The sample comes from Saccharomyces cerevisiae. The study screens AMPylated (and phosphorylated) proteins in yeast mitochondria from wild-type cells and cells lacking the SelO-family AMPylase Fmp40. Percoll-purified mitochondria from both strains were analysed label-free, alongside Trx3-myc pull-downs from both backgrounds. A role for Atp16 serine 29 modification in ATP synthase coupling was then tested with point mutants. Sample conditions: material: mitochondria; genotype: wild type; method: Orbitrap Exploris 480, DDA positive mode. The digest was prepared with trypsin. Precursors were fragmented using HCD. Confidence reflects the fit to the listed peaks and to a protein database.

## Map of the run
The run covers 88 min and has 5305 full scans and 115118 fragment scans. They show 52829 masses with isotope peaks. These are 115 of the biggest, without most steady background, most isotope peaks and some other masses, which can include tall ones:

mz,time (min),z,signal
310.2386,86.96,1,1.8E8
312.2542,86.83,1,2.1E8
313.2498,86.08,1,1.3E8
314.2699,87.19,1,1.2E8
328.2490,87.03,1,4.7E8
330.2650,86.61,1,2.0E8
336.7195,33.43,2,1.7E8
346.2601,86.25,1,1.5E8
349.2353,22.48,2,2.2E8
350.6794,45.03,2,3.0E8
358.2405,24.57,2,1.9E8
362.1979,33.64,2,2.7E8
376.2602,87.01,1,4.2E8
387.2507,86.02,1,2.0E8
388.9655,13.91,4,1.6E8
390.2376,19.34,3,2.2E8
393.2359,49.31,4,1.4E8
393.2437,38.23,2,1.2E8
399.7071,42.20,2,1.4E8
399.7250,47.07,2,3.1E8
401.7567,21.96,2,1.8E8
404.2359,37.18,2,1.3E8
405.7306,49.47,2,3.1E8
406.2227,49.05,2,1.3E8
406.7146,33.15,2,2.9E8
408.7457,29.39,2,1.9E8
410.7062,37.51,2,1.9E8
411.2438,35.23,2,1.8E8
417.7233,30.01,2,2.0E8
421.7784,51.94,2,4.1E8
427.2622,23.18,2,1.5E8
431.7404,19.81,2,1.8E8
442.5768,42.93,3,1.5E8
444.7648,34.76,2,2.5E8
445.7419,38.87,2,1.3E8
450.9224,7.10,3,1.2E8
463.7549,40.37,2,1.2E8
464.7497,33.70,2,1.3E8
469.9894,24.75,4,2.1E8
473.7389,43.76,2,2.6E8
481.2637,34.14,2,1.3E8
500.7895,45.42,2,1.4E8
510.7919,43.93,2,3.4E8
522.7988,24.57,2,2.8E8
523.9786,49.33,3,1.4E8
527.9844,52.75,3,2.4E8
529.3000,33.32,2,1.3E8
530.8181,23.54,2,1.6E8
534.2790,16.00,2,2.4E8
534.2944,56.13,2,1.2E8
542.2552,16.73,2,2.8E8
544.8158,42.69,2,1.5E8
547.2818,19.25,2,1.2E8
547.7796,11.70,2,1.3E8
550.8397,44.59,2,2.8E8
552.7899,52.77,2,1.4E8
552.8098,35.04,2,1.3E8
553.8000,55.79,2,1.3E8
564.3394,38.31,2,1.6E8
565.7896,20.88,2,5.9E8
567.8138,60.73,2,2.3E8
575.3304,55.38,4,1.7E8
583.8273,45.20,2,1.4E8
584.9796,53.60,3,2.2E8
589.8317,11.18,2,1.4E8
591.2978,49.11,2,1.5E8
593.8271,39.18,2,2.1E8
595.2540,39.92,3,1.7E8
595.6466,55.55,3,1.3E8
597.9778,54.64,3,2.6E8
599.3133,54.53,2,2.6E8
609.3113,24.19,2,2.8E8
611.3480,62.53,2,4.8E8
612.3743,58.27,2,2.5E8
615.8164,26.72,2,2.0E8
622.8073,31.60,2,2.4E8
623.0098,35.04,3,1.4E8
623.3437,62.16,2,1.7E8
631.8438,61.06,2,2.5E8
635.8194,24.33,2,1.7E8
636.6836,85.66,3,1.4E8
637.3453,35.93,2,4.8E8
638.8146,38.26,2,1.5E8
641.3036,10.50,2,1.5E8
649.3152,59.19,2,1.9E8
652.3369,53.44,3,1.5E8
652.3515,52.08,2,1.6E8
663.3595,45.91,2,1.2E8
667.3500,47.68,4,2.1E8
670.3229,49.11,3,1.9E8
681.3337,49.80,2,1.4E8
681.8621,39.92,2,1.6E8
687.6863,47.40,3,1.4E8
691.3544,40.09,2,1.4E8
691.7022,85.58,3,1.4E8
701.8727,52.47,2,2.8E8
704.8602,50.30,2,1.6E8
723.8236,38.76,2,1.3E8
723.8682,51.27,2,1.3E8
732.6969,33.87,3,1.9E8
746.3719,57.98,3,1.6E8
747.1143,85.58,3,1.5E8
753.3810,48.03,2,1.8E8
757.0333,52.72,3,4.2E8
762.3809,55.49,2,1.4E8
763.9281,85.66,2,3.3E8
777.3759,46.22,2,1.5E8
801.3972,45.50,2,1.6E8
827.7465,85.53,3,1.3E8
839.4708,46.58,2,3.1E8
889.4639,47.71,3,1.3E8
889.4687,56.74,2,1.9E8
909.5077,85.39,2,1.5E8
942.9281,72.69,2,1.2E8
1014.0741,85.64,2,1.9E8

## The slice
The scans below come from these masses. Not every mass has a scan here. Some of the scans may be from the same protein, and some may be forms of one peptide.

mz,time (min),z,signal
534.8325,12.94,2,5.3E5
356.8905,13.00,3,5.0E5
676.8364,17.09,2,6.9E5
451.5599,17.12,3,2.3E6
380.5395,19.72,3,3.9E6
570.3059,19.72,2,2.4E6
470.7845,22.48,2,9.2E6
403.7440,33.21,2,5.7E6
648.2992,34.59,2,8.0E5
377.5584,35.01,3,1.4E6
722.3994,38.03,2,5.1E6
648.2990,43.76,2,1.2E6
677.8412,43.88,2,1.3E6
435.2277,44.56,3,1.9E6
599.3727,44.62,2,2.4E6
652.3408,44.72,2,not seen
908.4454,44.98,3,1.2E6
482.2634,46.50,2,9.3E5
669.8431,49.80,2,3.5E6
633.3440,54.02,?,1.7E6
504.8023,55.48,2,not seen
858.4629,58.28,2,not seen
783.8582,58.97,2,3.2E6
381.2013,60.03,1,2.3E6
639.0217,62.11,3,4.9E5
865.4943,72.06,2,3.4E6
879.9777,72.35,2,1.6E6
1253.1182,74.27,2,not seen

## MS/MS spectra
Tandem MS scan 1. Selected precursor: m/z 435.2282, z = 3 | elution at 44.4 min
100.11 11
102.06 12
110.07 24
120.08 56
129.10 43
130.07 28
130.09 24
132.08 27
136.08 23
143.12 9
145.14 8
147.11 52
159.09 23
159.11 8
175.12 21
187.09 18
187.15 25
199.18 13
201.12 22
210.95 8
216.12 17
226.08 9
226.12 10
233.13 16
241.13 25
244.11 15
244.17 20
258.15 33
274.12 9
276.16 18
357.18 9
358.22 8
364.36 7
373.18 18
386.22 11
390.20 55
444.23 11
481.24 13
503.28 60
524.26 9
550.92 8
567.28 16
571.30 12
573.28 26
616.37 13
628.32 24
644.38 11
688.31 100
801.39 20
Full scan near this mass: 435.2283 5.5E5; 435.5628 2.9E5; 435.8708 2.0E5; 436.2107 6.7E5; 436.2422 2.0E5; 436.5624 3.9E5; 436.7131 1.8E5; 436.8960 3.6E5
Peak annotations:
* 688.31 = b(5)
* 503.28 = y(4)
* 390.20 = y(3)
* 147.11 = y(1)
* 129.10 = y(1)-18
* 573.28 = b(4)
* 241.13 = b(2)-17
* 130.09 = y(1)-17
* 159.09 = imm(W)
* 801.39 = b(6)
* 373.18 = y(3)-17
* 187.09 = y(3)-17^2
* 276.16 = y(2)
* 616.37 = y(5)
* 102.06 = imm(E)
* 444.23 = b(3)
* 357.18 = INE internal
Peptide call: TRWEDLINEK
How sure: near certain
From: Asparagine--tRNA ligase, mitochondrial (SLM5, P25345)

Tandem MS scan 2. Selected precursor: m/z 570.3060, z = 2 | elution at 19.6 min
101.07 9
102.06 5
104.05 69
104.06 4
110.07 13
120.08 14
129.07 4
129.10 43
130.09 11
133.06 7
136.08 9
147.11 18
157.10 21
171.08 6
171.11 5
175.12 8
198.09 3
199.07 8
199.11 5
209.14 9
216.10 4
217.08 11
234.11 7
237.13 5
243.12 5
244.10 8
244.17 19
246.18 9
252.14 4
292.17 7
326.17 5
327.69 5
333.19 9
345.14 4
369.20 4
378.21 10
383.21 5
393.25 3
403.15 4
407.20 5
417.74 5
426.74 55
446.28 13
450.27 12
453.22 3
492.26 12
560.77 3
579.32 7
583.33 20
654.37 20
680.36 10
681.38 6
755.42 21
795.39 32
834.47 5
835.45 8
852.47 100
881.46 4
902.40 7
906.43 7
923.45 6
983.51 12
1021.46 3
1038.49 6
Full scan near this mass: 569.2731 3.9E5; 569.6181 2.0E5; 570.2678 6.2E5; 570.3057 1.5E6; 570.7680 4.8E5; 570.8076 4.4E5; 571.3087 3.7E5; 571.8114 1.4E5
Peak annotations:
* 852.47 = y(8)
* 104.05 = imm(M)
* 426.74 = y(8)^2
* 129.10 = a(2)
* 755.42 = y(7)
* 157.10 = b(2)
* 654.37 = y(6)
* 583.33 = y(5)
* 110.07 = imm(H)
* 446.28 = y(4)
* 983.51 = y(9)
* 492.26 = y(9)^2
* 378.21 = y(7)^2
* 333.19 = y(3)
* 835.45 = y(8)-17
* 175.12 = y(1)
* 292.17 = y(5)^2
* 327.69 = y(6)^2
* 199.11 = PT internal
* 407.20 = PTAH internal
* 834.47 = y(8)-18
* 417.74 = y(8)-18^2
* 171.11 = PT-28 internal
* 369.20 = y(7)-18^2
Peptide call: GVMPTAHLSAR
How sure: near certain
From: Uncharacterized ABC transporter ATP-binding protein YDR061W (YDR061W, Q12298)

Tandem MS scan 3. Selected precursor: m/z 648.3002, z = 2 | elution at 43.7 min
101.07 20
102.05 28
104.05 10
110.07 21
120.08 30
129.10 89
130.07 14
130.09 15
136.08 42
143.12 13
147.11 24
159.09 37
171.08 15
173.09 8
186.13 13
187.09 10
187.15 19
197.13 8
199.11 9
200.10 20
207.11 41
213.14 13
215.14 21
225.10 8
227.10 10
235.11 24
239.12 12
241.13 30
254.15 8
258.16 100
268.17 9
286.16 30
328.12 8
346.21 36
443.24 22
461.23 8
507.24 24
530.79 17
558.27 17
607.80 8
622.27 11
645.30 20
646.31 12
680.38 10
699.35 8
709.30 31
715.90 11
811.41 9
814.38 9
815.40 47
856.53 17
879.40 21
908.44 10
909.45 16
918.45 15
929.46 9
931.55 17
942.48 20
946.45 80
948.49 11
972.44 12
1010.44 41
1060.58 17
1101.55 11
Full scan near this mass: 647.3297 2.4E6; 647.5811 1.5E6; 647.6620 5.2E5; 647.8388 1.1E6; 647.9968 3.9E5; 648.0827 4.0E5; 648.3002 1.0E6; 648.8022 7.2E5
Peak annotations:
* 258.16 = a(2)
* 946.45 = y(9)-64
* 815.40 = y(8)-64
* 1010.44 = y(9)
* 159.09 = imm(W)
* 709.30 = y(6)
* 286.16 = b(2)
* 507.24 = y(4)
* 443.24 = y(4)-64
* 879.40 = y(8)
* 645.30 = y(6)-64
* 101.07 = imm(Q)
* 558.27 = y(5)-64
* 622.27 = y(5)
* 104.05 = imm(M)
Peptide call: WVMGLSN[Deamidated]GQM[Oxidation]R
How sure: likely
From: Uncharacterized ABC transporter ATP-binding protein YDR061W (YDR061W, Q12298), if the peptide is right

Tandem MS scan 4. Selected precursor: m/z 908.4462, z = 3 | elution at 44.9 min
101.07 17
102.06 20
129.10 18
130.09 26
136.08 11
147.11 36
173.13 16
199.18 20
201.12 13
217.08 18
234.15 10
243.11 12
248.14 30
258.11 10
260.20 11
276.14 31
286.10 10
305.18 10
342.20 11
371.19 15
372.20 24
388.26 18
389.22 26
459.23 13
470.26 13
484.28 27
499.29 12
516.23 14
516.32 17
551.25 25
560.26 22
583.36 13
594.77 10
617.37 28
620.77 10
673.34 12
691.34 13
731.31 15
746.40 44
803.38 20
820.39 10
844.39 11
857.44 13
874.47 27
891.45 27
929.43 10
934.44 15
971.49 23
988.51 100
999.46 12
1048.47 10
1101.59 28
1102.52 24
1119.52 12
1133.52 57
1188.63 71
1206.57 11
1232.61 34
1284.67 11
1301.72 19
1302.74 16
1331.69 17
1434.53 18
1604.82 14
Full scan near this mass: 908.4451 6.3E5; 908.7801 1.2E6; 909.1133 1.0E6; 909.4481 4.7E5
Peak annotations:
* 988.51 = y(8)
* 1188.63 = y(10)
* 746.40 = y(6)
* 147.11 = y(1)
* 276.14 = b(2)
* 248.14 = a(2)
* 617.37 = y(5)
* 1101.59 = y(9)
* 874.47 = y(7)
* 389.22 = b(3)
* 130.09 = y(1)-17
* 372.20 = b(3)-17
* 971.49 = y(8)-17
* 102.06 = imm(E)
* 1301.72 = y(11)
* 129.10 = y(1)-18
* 217.08 = SE internal
* 388.26 = y(3)
* 101.07 = a(1)
* 516.32 = y(4)
* 173.13 = IS-28 internal
* 934.44 = b(8)
* 1604.82 = y(14)
* 857.44 = y(7)-17
* 459.23 = b(4)-17
* 201.12 = IS internal
* 691.34 = b(6)
* 673.34 = b(6)-18
* 499.29 = y(4)-17
* 243.11 = NQ internal
* 1119.52 = b(10)
* 1284.67 = y(11)-17
* 260.20 = y(2)
* 1048.47 = b(9)
* 820.39 = b(7)
* 258.11 = QE internal
Peptide call: QFISSQENNASSELSINQETQQIK
How sure: near certain
From: Asparagine--tRNA ligase, mitochondrial (SLM5, P25345)

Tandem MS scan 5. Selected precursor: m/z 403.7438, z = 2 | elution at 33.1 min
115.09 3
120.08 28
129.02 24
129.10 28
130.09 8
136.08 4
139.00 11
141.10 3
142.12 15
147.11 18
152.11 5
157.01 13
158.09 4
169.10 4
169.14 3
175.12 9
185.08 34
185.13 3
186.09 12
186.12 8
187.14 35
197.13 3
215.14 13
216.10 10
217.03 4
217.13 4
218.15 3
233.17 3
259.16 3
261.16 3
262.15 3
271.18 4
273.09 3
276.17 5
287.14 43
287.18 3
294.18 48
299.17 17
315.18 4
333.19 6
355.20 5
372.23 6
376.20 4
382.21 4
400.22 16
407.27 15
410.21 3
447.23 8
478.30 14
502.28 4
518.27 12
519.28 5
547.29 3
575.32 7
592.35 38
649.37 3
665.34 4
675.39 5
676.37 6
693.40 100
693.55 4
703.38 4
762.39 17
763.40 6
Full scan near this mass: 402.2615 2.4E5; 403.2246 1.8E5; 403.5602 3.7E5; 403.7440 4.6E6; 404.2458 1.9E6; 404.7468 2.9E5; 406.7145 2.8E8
Peak annotations:
* 693.40 = y(6)
* 294.18 = y(2)
* 287.14 = TNA internal
* 592.35 = y(5)
* 187.14 = a(2)
* 129.10 = y(1)-18
* 120.08 = imm(F)
* 147.11 = y(1)
* 299.17 = NAL internal
* 400.22 = b(4)
* 407.27 = y(3)
* 478.30 = y(4)
* 215.14 = b(2)
* 186.09 = NA internal
* 216.10 = TN internal
* 130.09 = y(1)-17
* 575.32 = y(5)-17
* 676.37 = y(6)-17
* 372.23 = a(4)
* 675.39 = y(6)-18
* 276.17 = y(2)-18
* 158.09 = NA-28 internal
* 382.21 = b(4)-18
* 197.13 = b(2)-18
* 185.13 = AL internal
* 261.16 = LF internal
* 233.17 = LF-28 internal
Peptide call: ITNALFK
How sure: near certain
From: Uncharacterized ABC transporter ATP-binding protein YDR061W (YDR061W, Q12298)

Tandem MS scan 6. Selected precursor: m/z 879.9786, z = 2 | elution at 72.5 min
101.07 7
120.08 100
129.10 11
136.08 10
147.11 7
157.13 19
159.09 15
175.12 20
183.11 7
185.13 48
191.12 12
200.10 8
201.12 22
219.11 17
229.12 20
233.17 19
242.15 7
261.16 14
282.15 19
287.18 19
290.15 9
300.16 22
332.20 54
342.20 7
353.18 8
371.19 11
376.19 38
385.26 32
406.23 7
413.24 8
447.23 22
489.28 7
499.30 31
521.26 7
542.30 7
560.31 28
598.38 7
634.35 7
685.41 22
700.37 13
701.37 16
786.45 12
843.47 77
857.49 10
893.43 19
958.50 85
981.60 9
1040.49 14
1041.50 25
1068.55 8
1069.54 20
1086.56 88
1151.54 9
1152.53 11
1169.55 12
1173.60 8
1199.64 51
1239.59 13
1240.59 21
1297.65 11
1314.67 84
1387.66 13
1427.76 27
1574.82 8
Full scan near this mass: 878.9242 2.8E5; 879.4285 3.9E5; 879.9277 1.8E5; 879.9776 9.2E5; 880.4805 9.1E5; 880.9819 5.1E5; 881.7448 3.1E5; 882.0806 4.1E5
Peak annotations:
* 120.08 = imm(F)
* 1086.56 = y(10)
* 958.50 = y(9)
* 1314.67 = y(12)
* 843.47 = y(8)
* 332.20 = b(3)
* 1199.64 = y(11)
* 185.13 = b(2)
* 376.19 = FLD internal
* 385.26 = y(3)
* 499.30 = y(4)
* 560.31 = b(5)
* 1427.76 = y(13)
* 685.41 = y(6)
* 447.23 = AFLD internal
* 201.12 = LD-28 internal
* 229.12 = LD internal
* 1069.54 = y(10)-17
* 175.12 = y(1)
* 157.13 = a(2)
* 233.17 = FL-28 internal
* 219.11 = AF internal
* 261.16 = FL internal
* 786.45 = y(7)
* 191.12 = AF-28 internal
* 1297.65 = y(12)-17
* 1068.55 = y(10)-18
* 1574.82 = y(14)
* 242.15 = LQ internal
* 101.07 = imm(Q)
* 342.20 = LDL internal
* 489.28 = FLDL internal
* 542.30 = b(5)-18
Peptide call: IAFLDLQDGTSVNPLR
How sure: near certain
From: Asparagine--tRNA ligase, mitochondrial (SLM5, P25345)

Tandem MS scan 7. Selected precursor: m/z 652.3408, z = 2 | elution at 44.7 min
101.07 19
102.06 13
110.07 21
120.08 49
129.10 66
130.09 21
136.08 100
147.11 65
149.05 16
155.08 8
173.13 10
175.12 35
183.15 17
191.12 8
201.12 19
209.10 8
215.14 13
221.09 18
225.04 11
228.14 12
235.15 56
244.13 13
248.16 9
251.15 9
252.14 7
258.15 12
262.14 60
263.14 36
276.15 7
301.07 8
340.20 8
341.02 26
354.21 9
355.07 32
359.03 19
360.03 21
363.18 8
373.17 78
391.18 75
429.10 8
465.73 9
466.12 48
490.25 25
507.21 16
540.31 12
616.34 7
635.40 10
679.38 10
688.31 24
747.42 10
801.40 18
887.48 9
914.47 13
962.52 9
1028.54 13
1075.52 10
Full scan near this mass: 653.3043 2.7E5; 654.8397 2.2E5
The same neutral mass as scan 1, in a different charge state and at about the same time. Shared peaks include scan 1's b(5), b(6), y(1) and y(2).
Peak annotations:
* 373.17 = y(3)-17
* 129.10 = y(1)-18
* 147.11 = y(1)
* 688.31 = b(5)
* 130.09 = y(1)-17
* 801.40 = b(6)
* 102.06 = imm(E)
* 1028.54 = b(8)
* 914.47 = b(7)
* 258.15 = y(2)-18
* 276.15 = y(2)
Peptide call: TRWEDLINEK
How sure: near certain
From: Asparagine--tRNA ligase, mitochondrial (SLM5, P25345)

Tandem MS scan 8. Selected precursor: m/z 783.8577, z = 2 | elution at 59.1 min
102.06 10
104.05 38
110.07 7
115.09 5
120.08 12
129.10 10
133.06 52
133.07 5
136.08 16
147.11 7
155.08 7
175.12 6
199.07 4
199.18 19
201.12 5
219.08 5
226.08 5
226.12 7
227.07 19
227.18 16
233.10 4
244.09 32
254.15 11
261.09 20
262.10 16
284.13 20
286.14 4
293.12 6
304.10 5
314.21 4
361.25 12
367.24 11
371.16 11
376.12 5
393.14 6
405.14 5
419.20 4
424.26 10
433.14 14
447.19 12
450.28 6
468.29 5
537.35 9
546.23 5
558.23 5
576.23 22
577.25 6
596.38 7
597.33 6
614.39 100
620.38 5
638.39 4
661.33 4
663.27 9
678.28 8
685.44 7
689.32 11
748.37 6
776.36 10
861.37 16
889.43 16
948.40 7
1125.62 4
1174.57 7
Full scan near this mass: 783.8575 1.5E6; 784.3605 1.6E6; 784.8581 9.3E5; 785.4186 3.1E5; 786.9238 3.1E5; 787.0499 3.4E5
Peak annotations:
* 133.06 = y(1)
* 104.05 = imm(M)
* 244.09 = y(2)-18
* 576.23 = PGEYE internal
* 284.13 = PGE internal
* 199.18 = a(2)
* 136.08 = imm(Y)
* 262.10 = y(2)
* 227.18 = b(2)
* 889.43 = b(8)
* 433.14 = GDME internal
* 371.16 = SPGE internal
* 102.06 = imm(E)
* 678.28 = y(6)
* 1174.57 = b(11)
* 393.14 = y(3)
* 450.28 = b(5)-18
* 597.33 = b(6)
* 376.12 = y(3)-17
* 468.29 = b(5)
* 304.10 = GDM internal
* 286.14 = IGD internal
* 314.21 = b(3)
Peptide call: LISPGEYEIGDMEN
How sure: near certain
From: Uncharacterized ABC transporter ATP-binding protein YDR061W (YDR061W, Q12298)

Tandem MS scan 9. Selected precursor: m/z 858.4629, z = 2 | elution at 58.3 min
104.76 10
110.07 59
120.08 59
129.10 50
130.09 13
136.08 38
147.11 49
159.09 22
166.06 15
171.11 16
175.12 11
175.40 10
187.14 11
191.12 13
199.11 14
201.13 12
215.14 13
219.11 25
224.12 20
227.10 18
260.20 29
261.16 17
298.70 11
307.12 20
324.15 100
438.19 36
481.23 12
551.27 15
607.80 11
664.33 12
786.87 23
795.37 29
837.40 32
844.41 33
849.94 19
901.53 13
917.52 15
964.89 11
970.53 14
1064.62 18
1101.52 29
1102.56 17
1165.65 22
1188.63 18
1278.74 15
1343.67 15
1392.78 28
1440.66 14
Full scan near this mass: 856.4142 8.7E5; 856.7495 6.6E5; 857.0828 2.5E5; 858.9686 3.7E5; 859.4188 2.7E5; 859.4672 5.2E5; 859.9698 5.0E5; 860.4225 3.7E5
Peak annotations:
* 324.15 = b(2)
* 110.07 = imm(H)
* 129.10 = y(1)-18
* 147.11 = y(1)
* 136.08 = imm(Y)
* 438.19 = b(3)
* 260.20 = y(2)
* 1101.52 = b(9)
* 1392.78 = y(12)
* 1165.65 = y(10)
* 159.09 = imm(W)
* 1278.74 = y(11)
* 130.09 = y(1)-17
* 901.53 = y(8)
* 215.14 = IT internal
* 607.80 = b(10)^2
* 187.14 = IT-28 internal
Peptide call: WHNITYTNAIEILK
How sure: near certain
From: Asparagine--tRNA ligase, mitochondrial (SLM5, P25345)

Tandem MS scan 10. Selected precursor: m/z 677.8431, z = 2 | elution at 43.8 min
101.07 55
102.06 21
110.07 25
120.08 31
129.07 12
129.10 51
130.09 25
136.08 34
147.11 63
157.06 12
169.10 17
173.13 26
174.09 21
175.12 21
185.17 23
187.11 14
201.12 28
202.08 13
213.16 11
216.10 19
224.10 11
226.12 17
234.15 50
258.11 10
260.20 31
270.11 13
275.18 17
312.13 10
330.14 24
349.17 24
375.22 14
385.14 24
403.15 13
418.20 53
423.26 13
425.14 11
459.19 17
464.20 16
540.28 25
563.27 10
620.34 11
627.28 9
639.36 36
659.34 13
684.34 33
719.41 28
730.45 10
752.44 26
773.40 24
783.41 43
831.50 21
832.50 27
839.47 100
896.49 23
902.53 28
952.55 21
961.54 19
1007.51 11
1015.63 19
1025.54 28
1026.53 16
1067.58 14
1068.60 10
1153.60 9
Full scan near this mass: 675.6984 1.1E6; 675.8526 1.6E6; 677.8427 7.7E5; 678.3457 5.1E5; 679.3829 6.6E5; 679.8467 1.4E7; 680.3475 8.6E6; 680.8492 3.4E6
Peak annotations:
* 147.11 = y(1)
* 101.07 = imm(Q)
* 129.10 = y(1)-18
* 783.41 = y(6)
* 136.08 = imm(Y)
* 684.34 = y(5)
* 260.20 = y(2)
* 1025.54 = y(8)
* 719.41 = y(6)-64
* 832.50 = y(7)-64
* 130.09 = y(1)-17
* 330.14 = b(3)
* 896.49 = y(7)
* 174.09 = a(2)
* 102.06 = imm(E)
* 961.54 = y(8)-64
* 459.19 = b(4)
* 202.08 = b(2)
* 423.26 = y(3)
* 1007.51 = y(8)-18
* 620.34 = y(5)-64
* 312.13 = b(3)-18
* 1153.60 = y(9)
Peptide call: NSQEIVNM[Oxidation]YLK
How sure: near certain
From: Uncharacterized ABC transporter ATP-binding protein YDR061W (YDR061W, Q12298)

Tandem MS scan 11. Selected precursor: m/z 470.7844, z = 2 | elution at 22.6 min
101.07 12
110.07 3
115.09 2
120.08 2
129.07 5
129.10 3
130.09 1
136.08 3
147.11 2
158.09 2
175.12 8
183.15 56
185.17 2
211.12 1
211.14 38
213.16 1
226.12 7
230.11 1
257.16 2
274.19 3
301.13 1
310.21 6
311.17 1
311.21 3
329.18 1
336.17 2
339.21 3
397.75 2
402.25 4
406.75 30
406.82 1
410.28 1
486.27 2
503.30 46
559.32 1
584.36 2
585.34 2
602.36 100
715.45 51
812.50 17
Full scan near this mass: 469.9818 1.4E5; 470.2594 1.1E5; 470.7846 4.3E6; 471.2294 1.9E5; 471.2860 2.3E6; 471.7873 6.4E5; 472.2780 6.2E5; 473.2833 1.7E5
Peak annotations:
* 602.36 = y(5)
* 183.15 = PL-28 internal
* 715.45 = y(6)
* 503.30 = y(4)
* 211.14 = PL internal
* 406.75 = y(7)^2
* 812.50 = y(7)
* 101.07 = a(2)
* 175.12 = y(1)
* 226.12 = b(3)
* 310.21 = PLV internal
* 129.07 = b(2)
* 402.25 = y(3)
* 274.19 = y(2)
* 311.21 = a(4)
* 339.21 = b(4)
* 185.17 = LV-28 internal
* 584.36 = y(5)-18
* 158.09 = y(1)-17
* 397.75 = y(7)-18^2
* 486.27 = y(4)-17
* 257.16 = y(2)-17
* 329.18 = VTQ internal
* 230.11 = TQ internal
* 213.16 = LV internal
* 311.17 = VTQ-18 internal
Peptide call: GAPLVTQVR
How sure: near certain
From: Large ribosomal subunit protein bL33m (MRPL39, P36533)

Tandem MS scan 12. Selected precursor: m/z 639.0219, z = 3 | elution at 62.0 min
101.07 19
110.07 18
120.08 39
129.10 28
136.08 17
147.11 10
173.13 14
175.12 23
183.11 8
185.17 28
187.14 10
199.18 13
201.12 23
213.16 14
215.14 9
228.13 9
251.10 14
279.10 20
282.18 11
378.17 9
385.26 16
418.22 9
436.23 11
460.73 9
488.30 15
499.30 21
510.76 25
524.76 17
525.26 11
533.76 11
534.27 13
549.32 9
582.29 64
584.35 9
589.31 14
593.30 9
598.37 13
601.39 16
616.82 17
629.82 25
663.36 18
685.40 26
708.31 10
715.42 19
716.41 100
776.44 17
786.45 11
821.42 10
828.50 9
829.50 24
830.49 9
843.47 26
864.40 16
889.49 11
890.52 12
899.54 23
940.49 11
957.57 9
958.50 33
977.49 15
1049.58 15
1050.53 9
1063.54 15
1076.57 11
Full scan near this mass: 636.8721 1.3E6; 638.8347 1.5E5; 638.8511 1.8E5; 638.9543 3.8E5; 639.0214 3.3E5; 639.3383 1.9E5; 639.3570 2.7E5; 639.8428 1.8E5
Relative to scan 6, this peptide measures about 156.10 Da heavier. Shared peaks include scan 6's y(1), y(3), y(4), y(6), y(7), y(8) and y(9). Moved by the same mass: that scan's b(3) to 488.30 (b(4) here), b(5) to 716.41 (b(6) here).
Peak annotations:
* 716.41 = b(6)
* 120.08 = imm(F)
* 958.50 = y(9)
* 685.40 = y(6)
* 843.47 = y(8)
* 829.50 = b(7)
* 175.12 = y(1)
* 499.30 = y(4)
* 101.07 = imm(Q)
* 601.39 = b(5)
* 385.26 = y(3)
* 488.30 = b(4)
* 598.37 = y(5)
* 940.49 = y(9)-18
* 786.45 = y(7)
* 584.35 = b(5)-17
* 957.57 = b(8)
Peptide call: RIAFLDLQDGTSVNPLR
How sure: near certain
From: Asparagine--tRNA ligase, mitochondrial (SLM5, P25345)

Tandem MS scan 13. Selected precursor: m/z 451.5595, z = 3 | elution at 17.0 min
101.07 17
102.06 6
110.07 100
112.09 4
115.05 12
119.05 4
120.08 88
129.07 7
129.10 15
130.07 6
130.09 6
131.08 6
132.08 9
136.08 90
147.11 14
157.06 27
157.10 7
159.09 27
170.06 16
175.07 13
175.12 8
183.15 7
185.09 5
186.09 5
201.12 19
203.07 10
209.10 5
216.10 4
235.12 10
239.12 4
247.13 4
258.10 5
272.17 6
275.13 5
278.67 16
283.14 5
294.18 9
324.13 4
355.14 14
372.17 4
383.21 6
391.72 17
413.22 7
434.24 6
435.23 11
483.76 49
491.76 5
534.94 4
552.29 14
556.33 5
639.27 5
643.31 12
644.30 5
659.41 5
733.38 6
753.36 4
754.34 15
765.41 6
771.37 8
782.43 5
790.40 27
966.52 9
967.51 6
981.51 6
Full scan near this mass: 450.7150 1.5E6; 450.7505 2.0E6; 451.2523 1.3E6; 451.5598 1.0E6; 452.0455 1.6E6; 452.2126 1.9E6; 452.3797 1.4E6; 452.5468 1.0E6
Peak annotations:
* 110.07 = imm(H)
* 159.09 = imm(W)
* 101.07 = imm(Q)
* 129.10 = y(1)-18
* 754.34 = y(6)-17
* 355.14 = b(3)-17
* 147.11 = y(1)
* 643.31 = y(5)
* 771.37 = y(6)
* 413.22 = y(3)
* 981.51 = y(8)
* 102.06 = imm(E)
* 130.09 = y(1)-17
* 283.14 = GQP internal
* 372.17 = b(3)
* 753.36 = y(6)-18
Peptide call: WGQPLQTEHEK
How sure: near certain
From: Asparagine--tRNA ligase, mitochondrial (SLM5, P25345)

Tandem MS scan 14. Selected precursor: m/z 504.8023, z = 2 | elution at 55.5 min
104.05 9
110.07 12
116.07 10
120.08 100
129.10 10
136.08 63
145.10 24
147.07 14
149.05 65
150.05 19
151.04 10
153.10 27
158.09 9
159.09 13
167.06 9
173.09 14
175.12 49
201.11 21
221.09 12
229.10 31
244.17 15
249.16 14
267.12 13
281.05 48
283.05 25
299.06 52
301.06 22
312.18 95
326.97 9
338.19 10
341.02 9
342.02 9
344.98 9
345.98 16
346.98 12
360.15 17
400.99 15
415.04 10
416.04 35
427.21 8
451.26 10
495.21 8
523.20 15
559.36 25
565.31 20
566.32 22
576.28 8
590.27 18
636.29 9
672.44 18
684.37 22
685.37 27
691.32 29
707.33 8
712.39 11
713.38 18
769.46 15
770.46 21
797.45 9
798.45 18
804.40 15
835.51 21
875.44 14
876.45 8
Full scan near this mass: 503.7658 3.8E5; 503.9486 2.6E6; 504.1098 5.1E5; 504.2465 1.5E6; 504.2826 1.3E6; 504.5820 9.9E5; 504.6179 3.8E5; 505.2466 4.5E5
Peak annotations:
* 136.08 = imm(Y)
* 175.12 = y(1)
* 559.36 = y(5)
* 145.10 = a(2)
* 835.51 = y(7)
* 672.44 = y(6)
* 173.09 = b(2)
* 158.09 = y(1)-17
Peptide call: TAYLSAILR at M+1
How sure: likely
From: Asparagine--tRNA ligase, mitochondrial (SLM5, P25345), if the peptide is right

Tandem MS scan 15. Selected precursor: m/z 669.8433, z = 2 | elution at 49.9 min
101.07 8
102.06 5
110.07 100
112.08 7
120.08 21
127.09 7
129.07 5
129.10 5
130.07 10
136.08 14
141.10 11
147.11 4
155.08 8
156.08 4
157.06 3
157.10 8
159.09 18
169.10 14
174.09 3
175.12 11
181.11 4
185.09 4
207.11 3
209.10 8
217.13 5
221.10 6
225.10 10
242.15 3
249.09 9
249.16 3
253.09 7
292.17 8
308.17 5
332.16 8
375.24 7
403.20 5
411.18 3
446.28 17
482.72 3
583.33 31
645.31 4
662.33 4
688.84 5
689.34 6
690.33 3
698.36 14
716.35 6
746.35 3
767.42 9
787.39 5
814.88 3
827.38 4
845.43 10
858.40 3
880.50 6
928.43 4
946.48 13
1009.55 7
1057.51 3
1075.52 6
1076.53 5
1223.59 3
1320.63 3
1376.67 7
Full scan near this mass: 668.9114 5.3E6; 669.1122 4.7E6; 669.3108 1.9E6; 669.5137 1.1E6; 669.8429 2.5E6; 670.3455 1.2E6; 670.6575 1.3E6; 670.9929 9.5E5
Against scan 10, the neutral mass is about 16.00 Da lighter. Shared peaks include scan 10's y(1). Shifted by that mass: scan 10's y(6) to 767.42, y(7) to 880.50, y(8) to 1009.55.
Peak annotations:
* 136.08 = imm(Y)
* 767.42 = y(6)
* 101.07 = imm(Q)
* 1009.55 = y(8)
* 880.50 = y(7)
* 102.06 = imm(E)
* 129.10 = y(1)-18
* 147.11 = y(1)
* 174.09 = a(2)
Peptide call: NSQEIVNMYLK
How sure: very likely
From: Uncharacterized ABC transporter ATP-binding protein YDR061W (YDR061W, Q12298)

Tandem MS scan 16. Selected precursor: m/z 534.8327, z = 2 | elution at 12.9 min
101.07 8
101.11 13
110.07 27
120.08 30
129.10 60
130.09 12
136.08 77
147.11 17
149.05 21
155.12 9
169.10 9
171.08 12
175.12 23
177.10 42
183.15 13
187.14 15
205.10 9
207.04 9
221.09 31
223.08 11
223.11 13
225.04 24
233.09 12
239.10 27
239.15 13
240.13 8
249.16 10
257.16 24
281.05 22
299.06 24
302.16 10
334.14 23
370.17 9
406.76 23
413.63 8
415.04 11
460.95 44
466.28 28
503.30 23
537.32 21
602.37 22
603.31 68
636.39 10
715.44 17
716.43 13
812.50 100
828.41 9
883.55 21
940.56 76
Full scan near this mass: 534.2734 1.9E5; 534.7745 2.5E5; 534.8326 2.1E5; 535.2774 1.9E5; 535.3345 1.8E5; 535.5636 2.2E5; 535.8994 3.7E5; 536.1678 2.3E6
Against scan 11, the neutral mass is about 128.10 Da heavier. The peaks in common include that scan's y(1), y(4), y(5), y(6), y(7) and y(7)^2. Shifted by that mass: scan 11's b(2) to 257.16 (b(3) here).
Peak annotations:
* 812.50 = y(7)
* 940.56 = y(9)
* 257.16 = b(3)
* 406.76 = y(7)^2
* 175.12 = y(1)
* 503.30 = y(4)
* 602.37 = y(5)
* 883.55 = y(8)
* 715.44 = y(6)
* 239.15 = b(3)-18
* 101.11 = a(1)
* 169.10 = b(2)-17
* 101.07 = imm(Q)
* 240.13 = b(3)-17
Peptide call: KGAPLVTQVR
How sure: near certain
From: Large ribosomal subunit protein bL33m (MRPL39, P36533)

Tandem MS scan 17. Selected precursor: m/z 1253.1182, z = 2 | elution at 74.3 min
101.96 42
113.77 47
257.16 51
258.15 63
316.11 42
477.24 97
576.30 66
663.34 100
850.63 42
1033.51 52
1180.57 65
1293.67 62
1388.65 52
Peak annotations:
* 663.34 = y(6)
* 477.24 = y(4)
* 576.30 = y(5)
* 1180.57 = y(10)
* 258.15 = y(2)-17
* 1293.67 = y(11)
* 1033.51 = y(9)
* 257.16 = y(2)-18
Peptide call: YFGLDKDADSVLFEQLSVSDQK at M+1
How sure: very likely
From: Uncharacterized ABC transporter ATP-binding protein YDR061W (YDR061W, Q12298)

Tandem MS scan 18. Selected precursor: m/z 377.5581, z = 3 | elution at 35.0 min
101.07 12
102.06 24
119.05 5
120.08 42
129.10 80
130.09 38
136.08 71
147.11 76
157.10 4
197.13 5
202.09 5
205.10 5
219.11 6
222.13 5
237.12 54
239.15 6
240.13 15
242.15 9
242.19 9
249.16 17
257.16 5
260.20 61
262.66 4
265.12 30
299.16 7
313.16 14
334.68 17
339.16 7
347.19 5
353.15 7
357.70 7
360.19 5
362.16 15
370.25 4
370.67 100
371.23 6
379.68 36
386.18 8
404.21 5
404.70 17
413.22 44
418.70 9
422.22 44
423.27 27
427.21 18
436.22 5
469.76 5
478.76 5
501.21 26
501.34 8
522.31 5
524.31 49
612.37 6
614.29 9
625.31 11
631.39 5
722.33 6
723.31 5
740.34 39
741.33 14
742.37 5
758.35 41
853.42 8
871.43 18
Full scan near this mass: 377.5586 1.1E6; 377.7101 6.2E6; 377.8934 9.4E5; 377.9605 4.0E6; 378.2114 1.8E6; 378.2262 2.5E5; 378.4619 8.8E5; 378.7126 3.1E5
Peak annotations:
* 129.10 = y(1)-18
* 147.11 = y(1)
* 260.20 = y(2)
* 120.08 = imm(F)
* 130.09 = y(1)-17
* 102.06 = imm(E)
* 240.13 = b(2)-17
* 101.07 = imm(Q)
* 242.19 = y(2)-18
* 501.34 = y(4)
* 239.15 = b(2)-18
* 612.37 = y(5)-18
* 371.23 = y(3)-17
* 257.16 = b(2)
Peptide call: KQPFELQIK
How sure: near certain
From: Asparagine--tRNA ligase, mitochondrial (SLM5, P25345)

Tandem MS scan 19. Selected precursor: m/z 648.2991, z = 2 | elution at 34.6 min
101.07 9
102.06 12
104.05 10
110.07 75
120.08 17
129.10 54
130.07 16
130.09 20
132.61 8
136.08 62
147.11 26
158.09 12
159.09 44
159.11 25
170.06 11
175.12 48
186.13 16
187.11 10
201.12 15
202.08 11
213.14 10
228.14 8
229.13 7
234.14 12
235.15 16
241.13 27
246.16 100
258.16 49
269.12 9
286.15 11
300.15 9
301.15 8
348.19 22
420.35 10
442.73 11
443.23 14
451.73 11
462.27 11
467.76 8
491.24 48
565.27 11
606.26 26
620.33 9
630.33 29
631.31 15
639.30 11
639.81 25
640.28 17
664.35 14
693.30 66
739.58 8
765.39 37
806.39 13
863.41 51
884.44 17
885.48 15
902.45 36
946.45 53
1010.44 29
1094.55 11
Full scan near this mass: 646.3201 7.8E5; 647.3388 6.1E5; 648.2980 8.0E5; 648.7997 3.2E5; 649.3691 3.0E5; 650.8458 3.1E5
Peak annotations:
* 693.30 = y(6)
* 946.45 = y(9)-64
* 863.41 = y(8)
* 258.16 = a(2)
* 491.24 = y(4)
* 175.12 = y(1)
* 159.09 = imm(W)
* 1010.44 = y(9)
* 606.26 = y(5)
* 806.39 = y(7)
* 158.09 = y(1)-17
* 639.30 = prec-18^2
* 286.15 = b(2)
* 104.05 = imm(M)
* 101.07 = imm(Q)
Peptide call: WVM[Oxidation]GLSN[Deamidated]GQMR
How sure: near certain
From: Uncharacterized ABC transporter ATP-binding protein YDR061W (YDR061W, Q12298)

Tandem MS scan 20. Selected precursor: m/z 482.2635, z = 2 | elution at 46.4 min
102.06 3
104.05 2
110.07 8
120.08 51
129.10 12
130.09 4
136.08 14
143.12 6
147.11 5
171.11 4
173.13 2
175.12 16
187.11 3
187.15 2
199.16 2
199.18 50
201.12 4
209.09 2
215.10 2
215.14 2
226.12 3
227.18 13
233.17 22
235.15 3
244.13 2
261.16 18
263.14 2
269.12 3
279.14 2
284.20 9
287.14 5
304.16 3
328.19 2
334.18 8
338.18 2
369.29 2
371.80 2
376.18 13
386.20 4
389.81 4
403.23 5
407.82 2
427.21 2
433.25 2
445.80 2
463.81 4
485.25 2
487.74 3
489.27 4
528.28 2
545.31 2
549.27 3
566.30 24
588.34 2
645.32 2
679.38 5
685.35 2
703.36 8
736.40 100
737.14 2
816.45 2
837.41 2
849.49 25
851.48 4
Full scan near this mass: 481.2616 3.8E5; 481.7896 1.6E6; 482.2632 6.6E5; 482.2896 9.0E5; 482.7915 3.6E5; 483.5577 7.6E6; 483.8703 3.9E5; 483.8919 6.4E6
Peak annotations:
* 120.08 = imm(F)
* 233.17 = a(2)
* 261.16 = b(2)
* 376.18 = b(3)
* 129.10 = y(1)-18
* 703.36 = y(6)
* 147.11 = y(1)
* 489.27 = y(4)
* 130.09 = y(1)-17
* 816.45 = y(7)
* 588.34 = b(5)
* 244.13 = y(2)-18
* 328.19 = LDV internal
* 685.35 = b(6)-17
Peptide call: FLDVLNN[Deamidated]K
How sure: toss-up
Runners-up: FLDVLN[Deamidated]NK [long shot]
From: Uncharacterized ABC transporter ATP-binding protein YDR061W (YDR061W, Q12298)

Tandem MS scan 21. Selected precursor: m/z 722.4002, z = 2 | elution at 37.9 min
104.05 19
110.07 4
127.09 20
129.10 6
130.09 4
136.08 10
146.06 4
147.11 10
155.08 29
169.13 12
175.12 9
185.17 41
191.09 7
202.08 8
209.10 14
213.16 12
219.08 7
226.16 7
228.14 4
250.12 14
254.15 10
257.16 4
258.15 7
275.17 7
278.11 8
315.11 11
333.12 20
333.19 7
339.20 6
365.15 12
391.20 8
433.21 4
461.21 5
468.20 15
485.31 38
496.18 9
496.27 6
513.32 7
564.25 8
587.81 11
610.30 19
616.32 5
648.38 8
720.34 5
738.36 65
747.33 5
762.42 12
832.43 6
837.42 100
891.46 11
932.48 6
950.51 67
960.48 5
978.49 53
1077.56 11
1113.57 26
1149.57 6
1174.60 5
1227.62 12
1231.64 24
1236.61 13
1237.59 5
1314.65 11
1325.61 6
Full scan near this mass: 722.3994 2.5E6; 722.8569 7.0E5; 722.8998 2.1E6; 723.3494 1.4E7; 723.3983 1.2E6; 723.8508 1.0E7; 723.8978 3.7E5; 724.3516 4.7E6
Peak annotations:
* 978.49 = y(8)
* 185.17 = a(2)
* 485.31 = y(4)
* 1231.64 = y(11)
* 213.16 = b(2)
* 762.42 = y(6)
* 1077.56 = y(9)
* 891.46 = y(7)
* 587.81 = y(10)^2
* 147.11 = y(1)
* 136.08 = imm(Y)
* 254.15 = VGP internal
* 648.38 = y(5)
* 258.15 = y(2)-17
* 275.17 = y(2)
* 129.10 = y(1)-18
* 339.20 = PLQ internal
* 960.48 = y(8)-18
* 616.32 = y(11)^2
* 257.16 = y(2)-18
* 130.09 = y(1)-17
Peptide call: LVGPVSENYPLQK
How sure: near certain
From: Asparagine--tRNA ligase, mitochondrial (SLM5, P25345)
Probable second peptide in the scan: MSNYLVQNYGTR (2+), giving y(1) 175.12, b(2) 219.08, b(3) 333.12, y(3) 333.19, y(5) 610.30, y(6) 738.36, y(7) 837.42, y(8) 950.51, y(9) 1113.57, y(10) 1227.62, y(11) 1314.65

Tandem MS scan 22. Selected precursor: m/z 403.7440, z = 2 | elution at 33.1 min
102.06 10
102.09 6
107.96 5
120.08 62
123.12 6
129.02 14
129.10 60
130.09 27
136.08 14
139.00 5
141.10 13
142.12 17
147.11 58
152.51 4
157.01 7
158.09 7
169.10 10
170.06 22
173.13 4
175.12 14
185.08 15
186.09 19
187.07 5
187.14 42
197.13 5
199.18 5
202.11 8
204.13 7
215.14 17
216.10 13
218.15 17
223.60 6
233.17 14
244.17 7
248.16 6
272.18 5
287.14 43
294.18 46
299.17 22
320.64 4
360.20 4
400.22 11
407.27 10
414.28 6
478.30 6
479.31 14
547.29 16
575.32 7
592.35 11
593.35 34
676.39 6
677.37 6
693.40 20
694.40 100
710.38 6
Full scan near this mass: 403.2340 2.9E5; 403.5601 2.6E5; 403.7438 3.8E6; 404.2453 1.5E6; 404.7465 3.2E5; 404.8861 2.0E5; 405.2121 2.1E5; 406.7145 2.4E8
Same precursor as scan 5 and at about the same time. Recurring here: scan 5's b(2), b(4), y(1), y(2), y(3), y(4), y(5) and y(6).
Peak annotations:
* 120.08 = imm(F)
* 129.10 = y(1)-18
* 147.11 = y(1)
* 294.18 = y(2)
* 287.14 = TNA internal
* 187.14 = a(2)
* 130.09 = y(1)-17
* 299.17 = NAL internal
* 693.40 = y(6)
* 215.14 = b(2)
* 592.35 = y(5)
* 400.22 = b(4)
* 407.27 = y(3)
* 575.32 = y(5)-17
* 478.30 = y(4)
* 197.13 = b(2)-18
Peptide call: ITNALFK
How sure: near certain
From: Uncharacterized ABC transporter ATP-binding protein YDR061W (YDR061W, Q12298)

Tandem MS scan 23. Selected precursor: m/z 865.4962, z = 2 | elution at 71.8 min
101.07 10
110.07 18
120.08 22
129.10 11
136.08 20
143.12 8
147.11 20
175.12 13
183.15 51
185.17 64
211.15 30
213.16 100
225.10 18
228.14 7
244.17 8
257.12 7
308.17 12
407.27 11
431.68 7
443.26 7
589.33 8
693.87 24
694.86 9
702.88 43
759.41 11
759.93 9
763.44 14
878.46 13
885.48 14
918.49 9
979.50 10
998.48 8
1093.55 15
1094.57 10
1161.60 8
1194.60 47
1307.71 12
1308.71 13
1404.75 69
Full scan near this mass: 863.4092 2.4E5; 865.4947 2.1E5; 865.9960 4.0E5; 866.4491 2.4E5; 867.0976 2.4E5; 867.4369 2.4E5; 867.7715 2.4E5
Peak annotations:
* 213.16 = b(2)
* 1404.75 = y(12)
* 185.17 = a(2)
* 183.15 = IP-28 internal
* 1194.60 = y(10)
* 702.88 = y(12)^2
* 211.15 = IP internal
* 693.87 = y(12)-18^2
* 120.08 = imm(F)
* 147.11 = y(1)
* 1093.55 = y(9)
* 763.44 = y(6)
* 878.46 = y(7)
* 1308.71 = y(11) 13C
* 1307.71 = y(11)
* 759.41 = y(13)^2
* 129.10 = y(1)-18
* 407.27 = y(3)
* 101.07 = imm(Q)
* 979.50 = y(8)
* 228.14 = VQ internal
Peptide call: IVIPLTNTDEVQFLK
How sure: near certain
From: Asparagine--tRNA ligase, mitochondrial (SLM5, P25345)

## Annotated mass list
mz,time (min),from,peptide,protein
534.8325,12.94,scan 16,KGAPLVTQVR,MRPL39
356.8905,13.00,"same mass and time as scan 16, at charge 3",KGAPLVTQVR,MRPL39
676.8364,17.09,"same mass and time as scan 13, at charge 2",WGQPLQTEHEK,SLM5
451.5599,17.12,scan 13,WGQPLQTEHEK,SLM5
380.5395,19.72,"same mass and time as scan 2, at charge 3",GVMPTAHLSAR,YDR061W
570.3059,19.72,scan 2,GVMPTAHLSAR,YDR061W
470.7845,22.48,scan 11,GAPLVTQVR,MRPL39
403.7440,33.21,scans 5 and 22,ITNALFK,YDR061W
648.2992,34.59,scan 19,WVM[Oxidation]GLSN[Deamidated]GQMR,YDR061W
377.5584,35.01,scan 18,KQPFELQIK,SLM5
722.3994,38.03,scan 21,LVGPVSENYPLQK,SLM5
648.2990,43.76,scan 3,WVMGLSN[Deamidated]GQM[Oxidation]R (uncertain),"YDR061W, if the peptide is right"
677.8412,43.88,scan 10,NSQEIVNM[Oxidation]YLK,YDR061W
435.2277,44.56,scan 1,TRWEDLINEK,SLM5
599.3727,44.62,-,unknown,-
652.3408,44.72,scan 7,TRWEDLINEK,SLM5
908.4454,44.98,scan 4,QFISSQENNASSELSINQETQQIK,SLM5
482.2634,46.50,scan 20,FLDVLNN[Deamidated]K (site uncertain),YDR061W
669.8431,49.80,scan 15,NSQEIVNMYLK,YDR061W
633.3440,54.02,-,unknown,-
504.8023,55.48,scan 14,TAYLSAILR at M+1 (uncertain),"SLM5, if the peptide is right"
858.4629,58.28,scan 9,WHNITYTNAIEILK,SLM5
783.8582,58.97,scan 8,LISPGEYEIGDMEN,YDR061W
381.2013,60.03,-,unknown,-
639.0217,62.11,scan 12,RIAFLDLQDGTSVNPLR,SLM5
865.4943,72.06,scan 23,IVIPLTNTDEVQFLK,SLM5
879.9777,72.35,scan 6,IAFLDLQDGTSVNPLR,SLM5
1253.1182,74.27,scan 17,YFGLDKDADSVLFEQLSVSDQK at M+1,YDR061W

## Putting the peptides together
- Scans 1, 4, 6, 7, 9, 12, 13, 18, 21 and 23: 9 peptides of Asparagine--tRNA ligase, mitochondrial (SLM5, P25345). These scans cover residues 48-79, 101-109, 117-129, 294-341 and 356-366 of its 492 residues. Scan 14 may belong here too.
- Scans 2, 5, 8, 10, 15, 17, 19, 20 and 22: 7 peptides of Uncharacterized ABC transporter ATP-binding protein YDR061W (YDR061W, Q12298). These scans cover residues 10-16, 52-59, 90-100, 158-168, 432-464 and 526-539 of its 539 residues. Scan 3 may belong here too.
- Scans 11 and 16: 2 peptides of Large ribosomal subunit protein bL33m (MRPL39, P36533). These scans cover residues 29-38 of its 70 residues.